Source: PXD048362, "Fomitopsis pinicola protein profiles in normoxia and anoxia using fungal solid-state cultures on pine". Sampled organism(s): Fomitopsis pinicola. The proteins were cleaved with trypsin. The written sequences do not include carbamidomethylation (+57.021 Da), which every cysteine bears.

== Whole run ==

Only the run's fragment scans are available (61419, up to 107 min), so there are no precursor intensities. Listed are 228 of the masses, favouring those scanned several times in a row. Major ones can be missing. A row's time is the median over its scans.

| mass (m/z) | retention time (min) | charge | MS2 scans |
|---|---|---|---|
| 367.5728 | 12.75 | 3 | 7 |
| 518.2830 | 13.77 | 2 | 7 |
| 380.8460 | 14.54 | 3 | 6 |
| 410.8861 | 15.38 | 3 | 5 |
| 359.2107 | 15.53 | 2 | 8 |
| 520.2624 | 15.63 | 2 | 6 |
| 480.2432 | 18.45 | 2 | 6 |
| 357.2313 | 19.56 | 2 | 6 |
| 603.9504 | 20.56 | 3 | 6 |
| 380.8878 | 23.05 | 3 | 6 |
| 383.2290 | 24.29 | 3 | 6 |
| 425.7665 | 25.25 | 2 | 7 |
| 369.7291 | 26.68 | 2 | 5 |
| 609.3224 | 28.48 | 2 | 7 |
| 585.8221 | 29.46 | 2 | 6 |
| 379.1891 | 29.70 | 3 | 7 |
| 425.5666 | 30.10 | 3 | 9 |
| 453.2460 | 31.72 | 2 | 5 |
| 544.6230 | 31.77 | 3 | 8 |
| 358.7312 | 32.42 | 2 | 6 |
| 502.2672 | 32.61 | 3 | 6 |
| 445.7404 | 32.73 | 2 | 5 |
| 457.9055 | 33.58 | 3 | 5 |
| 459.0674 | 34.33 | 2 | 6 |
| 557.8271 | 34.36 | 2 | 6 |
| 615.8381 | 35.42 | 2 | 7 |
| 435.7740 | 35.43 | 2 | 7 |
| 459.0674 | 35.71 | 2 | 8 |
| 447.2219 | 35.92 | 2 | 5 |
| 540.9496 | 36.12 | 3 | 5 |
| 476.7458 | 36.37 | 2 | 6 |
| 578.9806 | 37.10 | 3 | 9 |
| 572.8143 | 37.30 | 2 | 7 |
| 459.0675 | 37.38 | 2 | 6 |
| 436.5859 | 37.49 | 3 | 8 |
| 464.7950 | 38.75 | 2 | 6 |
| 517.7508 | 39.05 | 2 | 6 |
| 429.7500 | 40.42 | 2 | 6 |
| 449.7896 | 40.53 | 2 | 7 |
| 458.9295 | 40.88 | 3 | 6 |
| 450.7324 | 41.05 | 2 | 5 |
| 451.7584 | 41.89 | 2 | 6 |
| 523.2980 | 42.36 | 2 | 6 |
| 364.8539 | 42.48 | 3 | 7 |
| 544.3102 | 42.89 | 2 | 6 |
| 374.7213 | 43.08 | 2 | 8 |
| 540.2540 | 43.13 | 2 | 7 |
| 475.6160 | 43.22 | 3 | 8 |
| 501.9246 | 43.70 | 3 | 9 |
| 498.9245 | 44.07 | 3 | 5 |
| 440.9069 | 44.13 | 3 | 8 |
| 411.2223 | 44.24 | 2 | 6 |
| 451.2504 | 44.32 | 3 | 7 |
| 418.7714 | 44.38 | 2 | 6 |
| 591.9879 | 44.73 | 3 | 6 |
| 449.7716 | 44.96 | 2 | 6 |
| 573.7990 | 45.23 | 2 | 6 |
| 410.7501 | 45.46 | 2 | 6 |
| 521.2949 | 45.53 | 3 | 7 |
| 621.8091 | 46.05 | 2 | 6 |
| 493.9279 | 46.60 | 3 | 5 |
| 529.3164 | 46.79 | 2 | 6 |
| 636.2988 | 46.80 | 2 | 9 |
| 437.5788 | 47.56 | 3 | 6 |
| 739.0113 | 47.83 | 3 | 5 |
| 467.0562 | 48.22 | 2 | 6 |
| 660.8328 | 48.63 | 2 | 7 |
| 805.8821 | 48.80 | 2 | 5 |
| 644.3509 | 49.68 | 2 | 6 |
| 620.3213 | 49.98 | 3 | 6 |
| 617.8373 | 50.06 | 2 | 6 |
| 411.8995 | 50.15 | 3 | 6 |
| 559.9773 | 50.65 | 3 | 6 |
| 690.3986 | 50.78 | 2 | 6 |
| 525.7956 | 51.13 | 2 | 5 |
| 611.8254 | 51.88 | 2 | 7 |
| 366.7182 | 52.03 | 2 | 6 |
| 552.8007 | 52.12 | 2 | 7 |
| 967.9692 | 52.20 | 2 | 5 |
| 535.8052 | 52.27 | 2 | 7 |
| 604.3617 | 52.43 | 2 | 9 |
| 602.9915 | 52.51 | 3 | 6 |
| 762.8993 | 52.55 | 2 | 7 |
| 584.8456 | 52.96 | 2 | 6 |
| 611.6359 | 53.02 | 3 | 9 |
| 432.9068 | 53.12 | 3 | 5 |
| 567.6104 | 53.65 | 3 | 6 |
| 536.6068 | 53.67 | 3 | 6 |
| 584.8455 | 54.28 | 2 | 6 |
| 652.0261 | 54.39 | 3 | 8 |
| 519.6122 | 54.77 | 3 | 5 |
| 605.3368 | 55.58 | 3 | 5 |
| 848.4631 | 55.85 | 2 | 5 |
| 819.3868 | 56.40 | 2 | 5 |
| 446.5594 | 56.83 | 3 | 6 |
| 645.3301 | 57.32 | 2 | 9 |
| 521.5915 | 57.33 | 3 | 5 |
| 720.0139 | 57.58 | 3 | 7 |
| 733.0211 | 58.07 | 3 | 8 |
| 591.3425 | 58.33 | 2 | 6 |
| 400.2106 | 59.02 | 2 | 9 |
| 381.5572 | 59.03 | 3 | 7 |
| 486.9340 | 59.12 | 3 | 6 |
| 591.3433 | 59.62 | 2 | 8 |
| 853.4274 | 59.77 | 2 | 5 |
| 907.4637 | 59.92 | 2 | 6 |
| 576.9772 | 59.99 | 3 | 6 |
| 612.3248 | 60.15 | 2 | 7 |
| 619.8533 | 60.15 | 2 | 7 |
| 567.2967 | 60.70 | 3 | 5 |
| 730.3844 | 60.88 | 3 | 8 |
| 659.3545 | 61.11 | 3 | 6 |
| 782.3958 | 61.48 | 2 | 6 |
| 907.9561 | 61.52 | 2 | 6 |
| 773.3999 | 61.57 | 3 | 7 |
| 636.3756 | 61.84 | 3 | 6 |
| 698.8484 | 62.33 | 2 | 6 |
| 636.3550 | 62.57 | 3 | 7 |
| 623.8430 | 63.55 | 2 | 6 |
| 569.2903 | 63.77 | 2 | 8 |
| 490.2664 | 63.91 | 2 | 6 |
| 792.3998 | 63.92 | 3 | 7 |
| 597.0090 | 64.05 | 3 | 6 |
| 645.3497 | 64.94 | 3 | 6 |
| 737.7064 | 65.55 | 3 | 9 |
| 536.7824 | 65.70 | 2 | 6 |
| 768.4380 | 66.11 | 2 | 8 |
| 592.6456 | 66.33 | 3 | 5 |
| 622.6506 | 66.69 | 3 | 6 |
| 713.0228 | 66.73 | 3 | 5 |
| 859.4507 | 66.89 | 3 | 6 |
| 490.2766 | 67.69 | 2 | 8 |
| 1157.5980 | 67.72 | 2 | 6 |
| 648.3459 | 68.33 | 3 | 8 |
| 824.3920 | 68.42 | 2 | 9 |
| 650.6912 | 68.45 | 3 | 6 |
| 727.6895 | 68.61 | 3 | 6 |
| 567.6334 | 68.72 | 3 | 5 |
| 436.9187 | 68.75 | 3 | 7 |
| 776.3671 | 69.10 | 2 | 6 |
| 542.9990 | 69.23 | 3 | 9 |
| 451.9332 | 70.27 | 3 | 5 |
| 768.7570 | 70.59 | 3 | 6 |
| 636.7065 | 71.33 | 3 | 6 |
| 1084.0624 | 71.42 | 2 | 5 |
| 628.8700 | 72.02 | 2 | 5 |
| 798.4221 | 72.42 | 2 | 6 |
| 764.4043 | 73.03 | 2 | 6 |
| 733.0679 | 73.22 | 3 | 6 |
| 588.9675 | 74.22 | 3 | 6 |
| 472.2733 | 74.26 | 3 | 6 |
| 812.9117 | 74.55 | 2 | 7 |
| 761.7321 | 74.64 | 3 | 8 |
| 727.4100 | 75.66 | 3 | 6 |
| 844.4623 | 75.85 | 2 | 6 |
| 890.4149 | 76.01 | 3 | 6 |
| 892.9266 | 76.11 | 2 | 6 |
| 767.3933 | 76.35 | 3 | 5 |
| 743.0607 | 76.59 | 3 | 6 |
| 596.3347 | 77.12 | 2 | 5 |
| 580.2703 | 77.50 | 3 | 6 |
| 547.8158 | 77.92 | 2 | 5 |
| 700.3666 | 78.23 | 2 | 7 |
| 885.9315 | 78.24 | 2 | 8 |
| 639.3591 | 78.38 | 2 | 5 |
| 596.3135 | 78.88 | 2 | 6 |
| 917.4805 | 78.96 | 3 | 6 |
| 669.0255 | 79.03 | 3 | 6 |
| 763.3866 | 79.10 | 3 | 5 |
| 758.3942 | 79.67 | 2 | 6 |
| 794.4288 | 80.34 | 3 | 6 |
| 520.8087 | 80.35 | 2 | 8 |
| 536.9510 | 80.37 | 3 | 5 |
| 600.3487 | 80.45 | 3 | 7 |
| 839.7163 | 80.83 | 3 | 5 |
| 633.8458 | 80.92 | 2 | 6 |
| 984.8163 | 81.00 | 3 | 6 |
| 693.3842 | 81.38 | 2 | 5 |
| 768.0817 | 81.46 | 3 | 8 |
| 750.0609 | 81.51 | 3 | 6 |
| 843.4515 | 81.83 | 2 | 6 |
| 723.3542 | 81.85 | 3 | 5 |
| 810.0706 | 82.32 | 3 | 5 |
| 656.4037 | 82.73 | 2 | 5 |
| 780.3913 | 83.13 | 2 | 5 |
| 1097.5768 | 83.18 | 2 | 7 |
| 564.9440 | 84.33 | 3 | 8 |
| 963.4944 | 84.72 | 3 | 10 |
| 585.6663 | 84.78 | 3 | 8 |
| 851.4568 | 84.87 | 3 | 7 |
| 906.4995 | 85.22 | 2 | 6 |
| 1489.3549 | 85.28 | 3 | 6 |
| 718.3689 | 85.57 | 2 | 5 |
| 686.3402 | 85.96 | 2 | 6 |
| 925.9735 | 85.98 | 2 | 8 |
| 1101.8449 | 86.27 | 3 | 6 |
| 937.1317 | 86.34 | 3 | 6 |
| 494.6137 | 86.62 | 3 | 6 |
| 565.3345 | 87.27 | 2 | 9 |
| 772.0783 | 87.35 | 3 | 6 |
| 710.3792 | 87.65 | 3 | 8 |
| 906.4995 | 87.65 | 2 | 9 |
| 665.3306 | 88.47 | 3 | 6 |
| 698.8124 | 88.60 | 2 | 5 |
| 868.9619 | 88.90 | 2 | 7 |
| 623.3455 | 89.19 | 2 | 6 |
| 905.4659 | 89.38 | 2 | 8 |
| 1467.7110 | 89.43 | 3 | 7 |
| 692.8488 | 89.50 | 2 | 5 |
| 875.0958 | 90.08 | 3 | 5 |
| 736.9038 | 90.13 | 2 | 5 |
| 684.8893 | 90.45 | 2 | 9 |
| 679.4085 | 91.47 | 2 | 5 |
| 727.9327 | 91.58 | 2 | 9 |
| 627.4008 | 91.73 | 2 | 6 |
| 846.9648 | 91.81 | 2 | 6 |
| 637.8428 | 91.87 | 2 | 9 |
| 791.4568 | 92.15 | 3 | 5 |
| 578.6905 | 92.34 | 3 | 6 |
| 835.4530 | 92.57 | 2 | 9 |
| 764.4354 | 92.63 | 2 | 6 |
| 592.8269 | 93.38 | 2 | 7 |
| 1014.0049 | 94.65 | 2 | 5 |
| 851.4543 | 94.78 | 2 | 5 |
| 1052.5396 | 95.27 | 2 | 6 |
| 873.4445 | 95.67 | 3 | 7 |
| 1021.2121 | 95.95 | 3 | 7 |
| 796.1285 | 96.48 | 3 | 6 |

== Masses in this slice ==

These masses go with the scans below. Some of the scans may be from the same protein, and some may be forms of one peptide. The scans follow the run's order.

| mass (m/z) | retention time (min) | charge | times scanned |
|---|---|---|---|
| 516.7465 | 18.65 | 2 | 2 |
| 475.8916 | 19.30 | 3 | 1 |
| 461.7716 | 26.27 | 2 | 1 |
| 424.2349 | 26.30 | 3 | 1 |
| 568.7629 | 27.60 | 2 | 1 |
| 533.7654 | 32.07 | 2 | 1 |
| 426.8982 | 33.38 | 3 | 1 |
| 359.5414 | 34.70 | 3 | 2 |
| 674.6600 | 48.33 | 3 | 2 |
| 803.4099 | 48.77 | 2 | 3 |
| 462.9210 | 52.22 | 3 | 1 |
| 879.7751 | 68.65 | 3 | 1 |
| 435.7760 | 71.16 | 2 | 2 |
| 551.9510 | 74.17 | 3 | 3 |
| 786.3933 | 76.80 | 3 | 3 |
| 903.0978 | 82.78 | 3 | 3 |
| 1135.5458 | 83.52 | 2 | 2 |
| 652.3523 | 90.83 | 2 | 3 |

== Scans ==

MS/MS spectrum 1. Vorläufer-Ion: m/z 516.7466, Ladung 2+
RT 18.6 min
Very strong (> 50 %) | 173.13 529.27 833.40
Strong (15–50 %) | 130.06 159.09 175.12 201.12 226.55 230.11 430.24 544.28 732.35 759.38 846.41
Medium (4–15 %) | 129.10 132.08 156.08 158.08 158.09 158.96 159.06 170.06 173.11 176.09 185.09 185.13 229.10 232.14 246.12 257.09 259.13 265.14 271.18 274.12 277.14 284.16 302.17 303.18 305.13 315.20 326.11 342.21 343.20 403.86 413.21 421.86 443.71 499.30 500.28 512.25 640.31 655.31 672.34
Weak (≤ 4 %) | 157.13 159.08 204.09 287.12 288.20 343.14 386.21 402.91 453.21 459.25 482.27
Interpreted peaks: y1 175.12; y2 232.14; y4 430.24; y5 544.28; y6 672.34; y7 759.38; y8 846.41; b2 274.12; y1-NH3 158.09; y4-NH3 413.21; y6-NH3 655.31; b3-H2O 343.14; a2 246.12; imm(W) 159.09
Best match: WSSQNPTGR, probability 99%
Protein: NAD-binding protein (FOMPIDRAFT_49935, S8DLU8, Fomitopsis schrenkii)

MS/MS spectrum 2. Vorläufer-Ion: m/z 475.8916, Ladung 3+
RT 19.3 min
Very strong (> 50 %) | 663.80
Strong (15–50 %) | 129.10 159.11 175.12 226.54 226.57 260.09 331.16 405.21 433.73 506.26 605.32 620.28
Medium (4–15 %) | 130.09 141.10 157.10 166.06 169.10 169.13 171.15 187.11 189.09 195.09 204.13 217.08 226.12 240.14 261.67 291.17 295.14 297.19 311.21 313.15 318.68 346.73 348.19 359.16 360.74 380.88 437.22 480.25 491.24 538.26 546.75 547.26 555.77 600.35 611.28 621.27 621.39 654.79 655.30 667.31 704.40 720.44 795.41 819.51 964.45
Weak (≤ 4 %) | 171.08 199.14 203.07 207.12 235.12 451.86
Interpreted peaks: y1 175.12; y4 480.25; y5²⁺ 318.68; y7²⁺ 433.73; y8²⁺ 491.24; y9²⁺ 555.77; y10²⁺ 620.28; y11²⁺ 663.80; b2 187.11; y8-NH3 964.45; y9-H2O²⁺ 546.75; y10-H2O²⁺ 611.28; y11-H2O²⁺ 654.79; y11-NH3²⁺ 655.30; b2-H2O 169.10; a2 159.11; y9-H2O²⁺ iso1 547.26
Best match: VSEEDTERGFTR, probability 99%
Protein: TauD/TfdA-like domain-containing protein (FOMPIDRAFT_1026099, S8DQ07, Fomitopsis schrenkii)

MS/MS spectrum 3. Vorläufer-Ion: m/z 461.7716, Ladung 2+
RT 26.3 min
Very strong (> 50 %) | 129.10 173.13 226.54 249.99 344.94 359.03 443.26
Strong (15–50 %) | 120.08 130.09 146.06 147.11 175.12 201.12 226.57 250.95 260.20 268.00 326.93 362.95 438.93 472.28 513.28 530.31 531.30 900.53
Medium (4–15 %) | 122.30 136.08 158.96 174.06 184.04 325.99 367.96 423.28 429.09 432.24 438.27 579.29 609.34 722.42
Interpreted peaks: y1 147.11; y2 260.20; y4 472.28; y5 609.34; y6 722.42; b2 201.12; y1-H2O 129.10; y1-NH3 130.09; b5-H2O 530.31; a2 173.13
Best match: SILHPDLK, probability 99%
Protein: TauD/TfdA-like domain-containing protein (FOMPIDRAFT_1026099, S8DQ07, Fomitopsis schrenkii)

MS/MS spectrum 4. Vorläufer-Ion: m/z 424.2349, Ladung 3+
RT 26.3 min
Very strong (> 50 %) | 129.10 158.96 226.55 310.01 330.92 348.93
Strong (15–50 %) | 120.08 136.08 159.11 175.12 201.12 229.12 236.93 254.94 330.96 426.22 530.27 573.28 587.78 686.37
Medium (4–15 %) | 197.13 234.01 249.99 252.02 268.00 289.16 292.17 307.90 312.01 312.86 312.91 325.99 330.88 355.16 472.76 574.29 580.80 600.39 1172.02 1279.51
Interpreted peaks: y1 175.12; y2 289.16; y3 426.22; y4 573.28; y5 686.37; b3-H2O 355.16; imm(F) 120.08
Best match: EKDLVLFHNR, probability 80%
Protein: TauD/TfdA-like domain-containing protein (FOMPIDRAFT_1026099, S8DQ07, Fomitopsis schrenkii), if the peptide is right

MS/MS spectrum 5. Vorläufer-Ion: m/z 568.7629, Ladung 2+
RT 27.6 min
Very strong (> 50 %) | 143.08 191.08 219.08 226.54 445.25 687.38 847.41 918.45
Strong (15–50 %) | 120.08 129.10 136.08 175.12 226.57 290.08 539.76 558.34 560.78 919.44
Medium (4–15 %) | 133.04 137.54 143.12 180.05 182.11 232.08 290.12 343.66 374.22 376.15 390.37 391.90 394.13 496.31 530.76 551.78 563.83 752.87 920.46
Interpreted peaks: y1 175.12; y3 374.22; y4 445.25; y5 558.34; y6 687.38; y7 847.41; y8 918.45; b2 219.08; b3 290.12; a2 191.08; int(AA) 143.08; int(AC) 232.08; int(CE) 290.08; imm(C(cam)) 133.04
Best match: SMACELAAQR, probability 99%
Protein: NAD-binding protein (FOMPIDRAFT_49935, S8DLU8, Fomitopsis schrenkii)

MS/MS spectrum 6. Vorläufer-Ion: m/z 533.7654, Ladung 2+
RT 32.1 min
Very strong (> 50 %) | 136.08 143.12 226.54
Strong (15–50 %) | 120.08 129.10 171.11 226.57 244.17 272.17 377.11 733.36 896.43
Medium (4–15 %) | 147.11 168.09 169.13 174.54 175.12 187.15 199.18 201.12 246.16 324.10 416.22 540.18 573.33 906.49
Interpreted peaks: y1 147.11; y2 244.17; y5 573.33; y6 733.36; y7 896.43; b2 171.11; y1-H2O 129.10; a2 143.12; int(YC) 324.10; int(CTD) 377.11; int(YCTD) 540.18; imm(Y) 136.08
Best match: AVYCTDIPK, probability 75%; AVYCTDLPK, probability 25%
I/L variants: identical fragment masses.
Protein: NAD-binding protein (FOMPIDRAFT_49935, S8DLU8, Fomitopsis schrenkii)

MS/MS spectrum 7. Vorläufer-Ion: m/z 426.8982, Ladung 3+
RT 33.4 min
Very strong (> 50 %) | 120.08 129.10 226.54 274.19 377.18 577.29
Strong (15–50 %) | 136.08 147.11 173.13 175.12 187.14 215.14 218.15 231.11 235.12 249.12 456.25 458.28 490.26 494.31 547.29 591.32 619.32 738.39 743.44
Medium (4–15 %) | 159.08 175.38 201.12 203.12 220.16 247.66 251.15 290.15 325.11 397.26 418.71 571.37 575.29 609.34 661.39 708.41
Interpreted peaks: y1 175.12; y2 274.19; y5 547.29; b4 456.25; b5 619.32; a5 591.32; imm(Y) 136.08
Best match: GRLEYISADVR, probability 98%
Protein: NAD-binding protein (FOMPIDRAFT_49935, S8DLU8, Fomitopsis schrenkii)

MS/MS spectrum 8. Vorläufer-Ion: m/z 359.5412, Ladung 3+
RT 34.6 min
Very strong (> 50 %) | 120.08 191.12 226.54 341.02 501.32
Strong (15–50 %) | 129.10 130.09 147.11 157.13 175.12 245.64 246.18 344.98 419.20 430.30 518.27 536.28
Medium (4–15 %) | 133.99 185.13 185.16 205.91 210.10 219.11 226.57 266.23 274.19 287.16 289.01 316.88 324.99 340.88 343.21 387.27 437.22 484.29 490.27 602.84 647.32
Interpreted peaks: none made
Best match: no peptide assigned

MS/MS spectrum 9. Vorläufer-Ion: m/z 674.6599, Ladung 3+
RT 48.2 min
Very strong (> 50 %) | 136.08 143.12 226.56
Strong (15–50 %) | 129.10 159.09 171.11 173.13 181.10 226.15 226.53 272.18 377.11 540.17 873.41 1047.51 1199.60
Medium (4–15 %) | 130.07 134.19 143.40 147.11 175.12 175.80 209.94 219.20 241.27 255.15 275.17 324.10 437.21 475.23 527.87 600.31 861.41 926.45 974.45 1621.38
Interpreted peaks: y1 147.11; y2 275.17; y7 873.41; y7²⁺ 437.21; y8 974.45; y10 1199.60; y10²⁺ 600.31; y15²⁺ 926.45; b2 171.11; y1-H2O 129.10; a2 143.12; int(PK) 226.15; int(YC) 324.10; int(CTD) 377.11; int(YCTD) 540.17; imm(Y) 136.08; imm(W) 159.09
Best match: AVYCTDIPKTPGEEWQK, probability 90%
Protein: NAD-binding protein (FOMPIDRAFT_49935, S8DLU8, Fomitopsis schrenkii)

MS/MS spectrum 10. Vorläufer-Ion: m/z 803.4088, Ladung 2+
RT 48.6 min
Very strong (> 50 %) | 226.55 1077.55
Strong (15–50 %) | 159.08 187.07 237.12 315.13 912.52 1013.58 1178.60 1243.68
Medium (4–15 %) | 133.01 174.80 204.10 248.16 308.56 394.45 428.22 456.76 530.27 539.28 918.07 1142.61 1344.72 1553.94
Interpreted peaks: y2 248.16; y9 1077.55; y9²⁺ 539.28; y10 1178.60; b2 187.07; b3 315.13; b4 428.22; a2 159.08
Best match: DAQLTPEQQYALTK, probability 90%
Protein: TauD/TfdA-like domain-containing protein (FOMPIDRAFT_1026099, S8DQ07, Fomitopsis schrenkii)

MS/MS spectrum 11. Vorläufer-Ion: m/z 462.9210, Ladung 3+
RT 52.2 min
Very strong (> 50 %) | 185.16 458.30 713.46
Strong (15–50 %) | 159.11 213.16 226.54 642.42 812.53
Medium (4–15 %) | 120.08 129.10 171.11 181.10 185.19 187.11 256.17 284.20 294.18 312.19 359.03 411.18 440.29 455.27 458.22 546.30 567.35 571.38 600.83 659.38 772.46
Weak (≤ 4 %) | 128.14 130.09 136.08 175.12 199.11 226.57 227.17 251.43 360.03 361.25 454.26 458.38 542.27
Interpreted peaks: y1 175.12; y6 546.30; y7 659.38; y8 772.46; y9²⁺ 455.27; y12²⁺ 600.83; b2 187.11; a2 159.11; imm(F) 120.08
Best match: SVGFSHLLGGTVGR, probability 90%
Protein: Uncharacterized protein (FOMPIDRAFT_1050701, S8E2N6, Fomitopsis schrenkii)

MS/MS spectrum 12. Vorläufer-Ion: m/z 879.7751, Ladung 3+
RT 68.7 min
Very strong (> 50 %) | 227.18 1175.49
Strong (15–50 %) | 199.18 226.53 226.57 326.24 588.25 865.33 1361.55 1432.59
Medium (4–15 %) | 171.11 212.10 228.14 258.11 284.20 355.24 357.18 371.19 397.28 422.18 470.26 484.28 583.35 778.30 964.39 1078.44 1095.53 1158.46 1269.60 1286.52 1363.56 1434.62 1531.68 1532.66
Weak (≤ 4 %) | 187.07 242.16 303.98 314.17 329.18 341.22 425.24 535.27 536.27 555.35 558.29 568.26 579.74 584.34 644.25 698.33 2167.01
Interpreted peaks: b2 171.11; b3 228.14; b4 341.22; b5 470.26
Best match: GLGLEMAMALVEAGARAVYCTDIPK as its M+1 isotope, probability 35%; LAEMLLPETELQPEGAAEKEPDAR, probability 5%
More than one sequence is compatible with the scan.
Protein: NAD-binding protein (FOMPIDRAFT_49935, S8DLU8, Fomitopsis schrenkii), if the peptide is right

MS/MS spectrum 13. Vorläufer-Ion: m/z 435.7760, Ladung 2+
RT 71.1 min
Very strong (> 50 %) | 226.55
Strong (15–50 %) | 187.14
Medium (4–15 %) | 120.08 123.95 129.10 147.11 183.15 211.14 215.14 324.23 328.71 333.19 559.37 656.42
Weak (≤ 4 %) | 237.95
Interpreted peaks: y1 147.11; y2 333.19; y4 559.37; y5 656.42; y5²⁺ 328.71; b2 215.14; y1-H2O 129.10; a2 187.14; int(LPL) 324.23
Best match: TLPLLWK, probability 55%; TLPILWK, probability 20%
I/L variants: identical fragment masses.
Protein: TauD/TfdA-like domain-containing protein (FOMPIDRAFT_1026099, S8DQ07, Fomitopsis schrenkii), if the peptide is right

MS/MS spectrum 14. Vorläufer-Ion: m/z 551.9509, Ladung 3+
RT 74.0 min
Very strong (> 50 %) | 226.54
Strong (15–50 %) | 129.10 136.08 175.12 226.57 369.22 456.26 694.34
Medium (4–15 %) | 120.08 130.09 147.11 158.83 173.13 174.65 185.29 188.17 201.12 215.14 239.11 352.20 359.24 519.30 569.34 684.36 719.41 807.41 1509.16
Interpreted peaks: y1 175.12; y3 369.22; y4 456.26; y5 569.34; y6 684.36; b6 694.34; b7 807.41; y3-NH3 352.20; imm(Y) 136.08
Best match: WHIDAALYDLSPPR, probability 99%
Protein: TauD/TfdA-like domain-containing protein (FOMPIDRAFT_1026099, S8DQ07, Fomitopsis schrenkii)

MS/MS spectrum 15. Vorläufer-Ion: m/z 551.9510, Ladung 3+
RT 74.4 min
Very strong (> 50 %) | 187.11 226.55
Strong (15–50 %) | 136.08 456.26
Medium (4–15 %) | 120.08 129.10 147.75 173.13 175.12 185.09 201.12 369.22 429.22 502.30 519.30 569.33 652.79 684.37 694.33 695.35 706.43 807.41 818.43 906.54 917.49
Same precursor as scan 14 and at about the same time. Recurring here: scan 14's b6, b7, y1, y3, y4, y5 and y6.
Interpreted peaks: y1 175.12; y3 369.22; y4 456.26; y5 569.33; y6 684.37; b6 694.33; b7 807.41; imm(Y) 136.08
Best match: WHIDAALYDLSPPR, probability 99%
Protein: TauD/TfdA-like domain-containing protein (FOMPIDRAFT_1026099, S8DQ07, Fomitopsis schrenkii)

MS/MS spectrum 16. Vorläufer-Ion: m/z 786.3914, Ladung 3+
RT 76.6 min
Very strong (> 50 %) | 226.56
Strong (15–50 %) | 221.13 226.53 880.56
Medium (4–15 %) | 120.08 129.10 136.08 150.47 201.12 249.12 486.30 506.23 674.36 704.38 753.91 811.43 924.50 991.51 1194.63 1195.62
Interpreted peaks: y7 674.36; y9 924.50; y12 1194.63; y14²⁺ 704.38; y15²⁺ 753.91; b2 249.12; b4 506.23; a2 221.13; imm(F) 120.08
Best match: TFQEVMDVNVNGVLHTAQAAGR, probability 90%
Protein: NAD-binding protein (FOMPIDRAFT_49935, S8DLU8, Fomitopsis schrenkii)

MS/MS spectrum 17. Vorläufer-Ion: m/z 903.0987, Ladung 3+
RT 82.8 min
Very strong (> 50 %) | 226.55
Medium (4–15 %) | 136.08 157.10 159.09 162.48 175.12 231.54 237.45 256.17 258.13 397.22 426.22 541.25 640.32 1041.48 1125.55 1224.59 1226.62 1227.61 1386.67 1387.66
Interpreted peaks: y1 175.12; y4 426.22; y5 541.25; y6 640.32; y11 1125.55; y12 1226.62; y13 1386.67; y20²⁺ 1041.48; b2 157.10; b3 256.17; imm(Y) 136.08; imm(W) 159.09
Best match: GVVAWLASDASTYCTGSDIIVDGGHR, probability 90%
Protein: NAD-binding protein (FOMPIDRAFT_49935, S8DLU8, Fomitopsis schrenkii)

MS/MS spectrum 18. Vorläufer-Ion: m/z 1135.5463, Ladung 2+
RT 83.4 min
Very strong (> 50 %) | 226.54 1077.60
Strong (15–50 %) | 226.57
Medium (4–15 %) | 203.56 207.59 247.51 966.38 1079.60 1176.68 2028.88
Interpreted peaks: y11 1077.60; y12 1176.68; b9 966.38
Best match: YDDGTGDELQVPLGTTAFVSGK, probability 60%
Protein: TauD/TfdA-like domain-containing protein (FOMPIDRAFT_1026099, S8DQ07, Fomitopsis schrenkii), if the peptide is right

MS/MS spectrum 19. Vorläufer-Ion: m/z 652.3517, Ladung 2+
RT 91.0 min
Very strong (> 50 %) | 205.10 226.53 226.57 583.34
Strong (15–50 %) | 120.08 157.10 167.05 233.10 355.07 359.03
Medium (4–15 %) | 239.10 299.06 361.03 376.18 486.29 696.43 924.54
Interpreted peaks: y4 486.29; y5 583.34; y6 696.43; y8 924.54; b2 233.10; a2 205.10; int(FDI) 376.18; imm(F) 120.08
Best match: TMFDILPPELK, probability 99%
Protein: TauD/TfdA-like domain-containing protein (FOMPIDRAFT_1026099, S8DQ07, Fomitopsis schrenkii)

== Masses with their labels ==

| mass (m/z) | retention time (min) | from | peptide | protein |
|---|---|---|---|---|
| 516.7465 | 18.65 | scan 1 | WSSQNPTGR | NAD-binding protein (S8DLU8) |
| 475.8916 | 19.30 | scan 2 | VSEEDTERGFTR | TauD/TfdA-like domain-containing protein (S8DQ07) |
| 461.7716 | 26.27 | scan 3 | SILHPDLK | TauD/TfdA-like domain-containing protein (S8DQ07) |
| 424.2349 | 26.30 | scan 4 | EKDLVLFHNR (uncertain) | TauD/TfdA-like domain-containing protein (S8DQ07), if the peptide is right |
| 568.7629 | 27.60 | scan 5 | SMACELAAQR | NAD-binding protein (S8DLU8) |
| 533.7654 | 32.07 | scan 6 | AVYCTDIPK (I or L uncertain) | NAD-binding protein (S8DLU8) |
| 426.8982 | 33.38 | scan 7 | GRLEYISADVR | NAD-binding protein (S8DLU8) |
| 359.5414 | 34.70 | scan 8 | unknown | - |
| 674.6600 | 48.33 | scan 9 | AVYCTDIPKTPGEEWQK | NAD-binding protein (S8DLU8) |
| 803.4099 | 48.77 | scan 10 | DAQLTPEQQYALTK | TauD/TfdA-like domain-containing protein (S8DQ07) |
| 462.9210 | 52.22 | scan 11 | SVGFSHLLGGTVGR | Uncharacterized protein (S8E2N6) |
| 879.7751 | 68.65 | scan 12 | GLGLEMAMALVEAGARAVYCTDIPK as its M+1 isotope (only a guess) | NAD-binding protein (S8DLU8), if the peptide is right |
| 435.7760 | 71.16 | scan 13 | TLPLLWK (uncertain) | TauD/TfdA-like domain-containing protein (S8DQ07), if the peptide is right |
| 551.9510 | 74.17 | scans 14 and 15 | WHIDAALYDLSPPR | TauD/TfdA-like domain-containing protein (S8DQ07) |
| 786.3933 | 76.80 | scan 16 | TFQEVMDVNVNGVLHTAQAAGR | NAD-binding protein (S8DLU8) |
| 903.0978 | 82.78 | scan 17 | GVVAWLASDASTYCTGSDIIVDGGHR | NAD-binding protein (S8DLU8) |
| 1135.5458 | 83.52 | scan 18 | YDDGTGDELQVPLGTTAFVSGK (uncertain) | TauD/TfdA-like domain-containing protein (S8DQ07), if the peptide is right |
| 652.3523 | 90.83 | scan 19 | TMFDILPPELK | TauD/TfdA-like domain-containing protein (S8DQ07) |

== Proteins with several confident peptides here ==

- Scans 1, 5, 6, 7, 9, 16 and 17: 7 peptides of NAD-binding protein (FOMPIDRAFT_49935, S8DLU8, Fomitopsis schrenkii). These scans cover residues 107-123, 135-145, 187-208, 252-261, 291-299 and 308-333 of its 335 residues. Scan 12 may belong here too.
- Scans 2, 3, 10, 14, 15 and 19: 5 peptides of TauD/TfdA-like domain-containing protein (FOMPIDRAFT_1026099, S8DQ07, Fomitopsis schrenkii). These scans cover residues 56-69, 91-98, 138-149, 153-166 and 207-217 of its 396 residues. Scans 4, 13 and 18 may belong here too.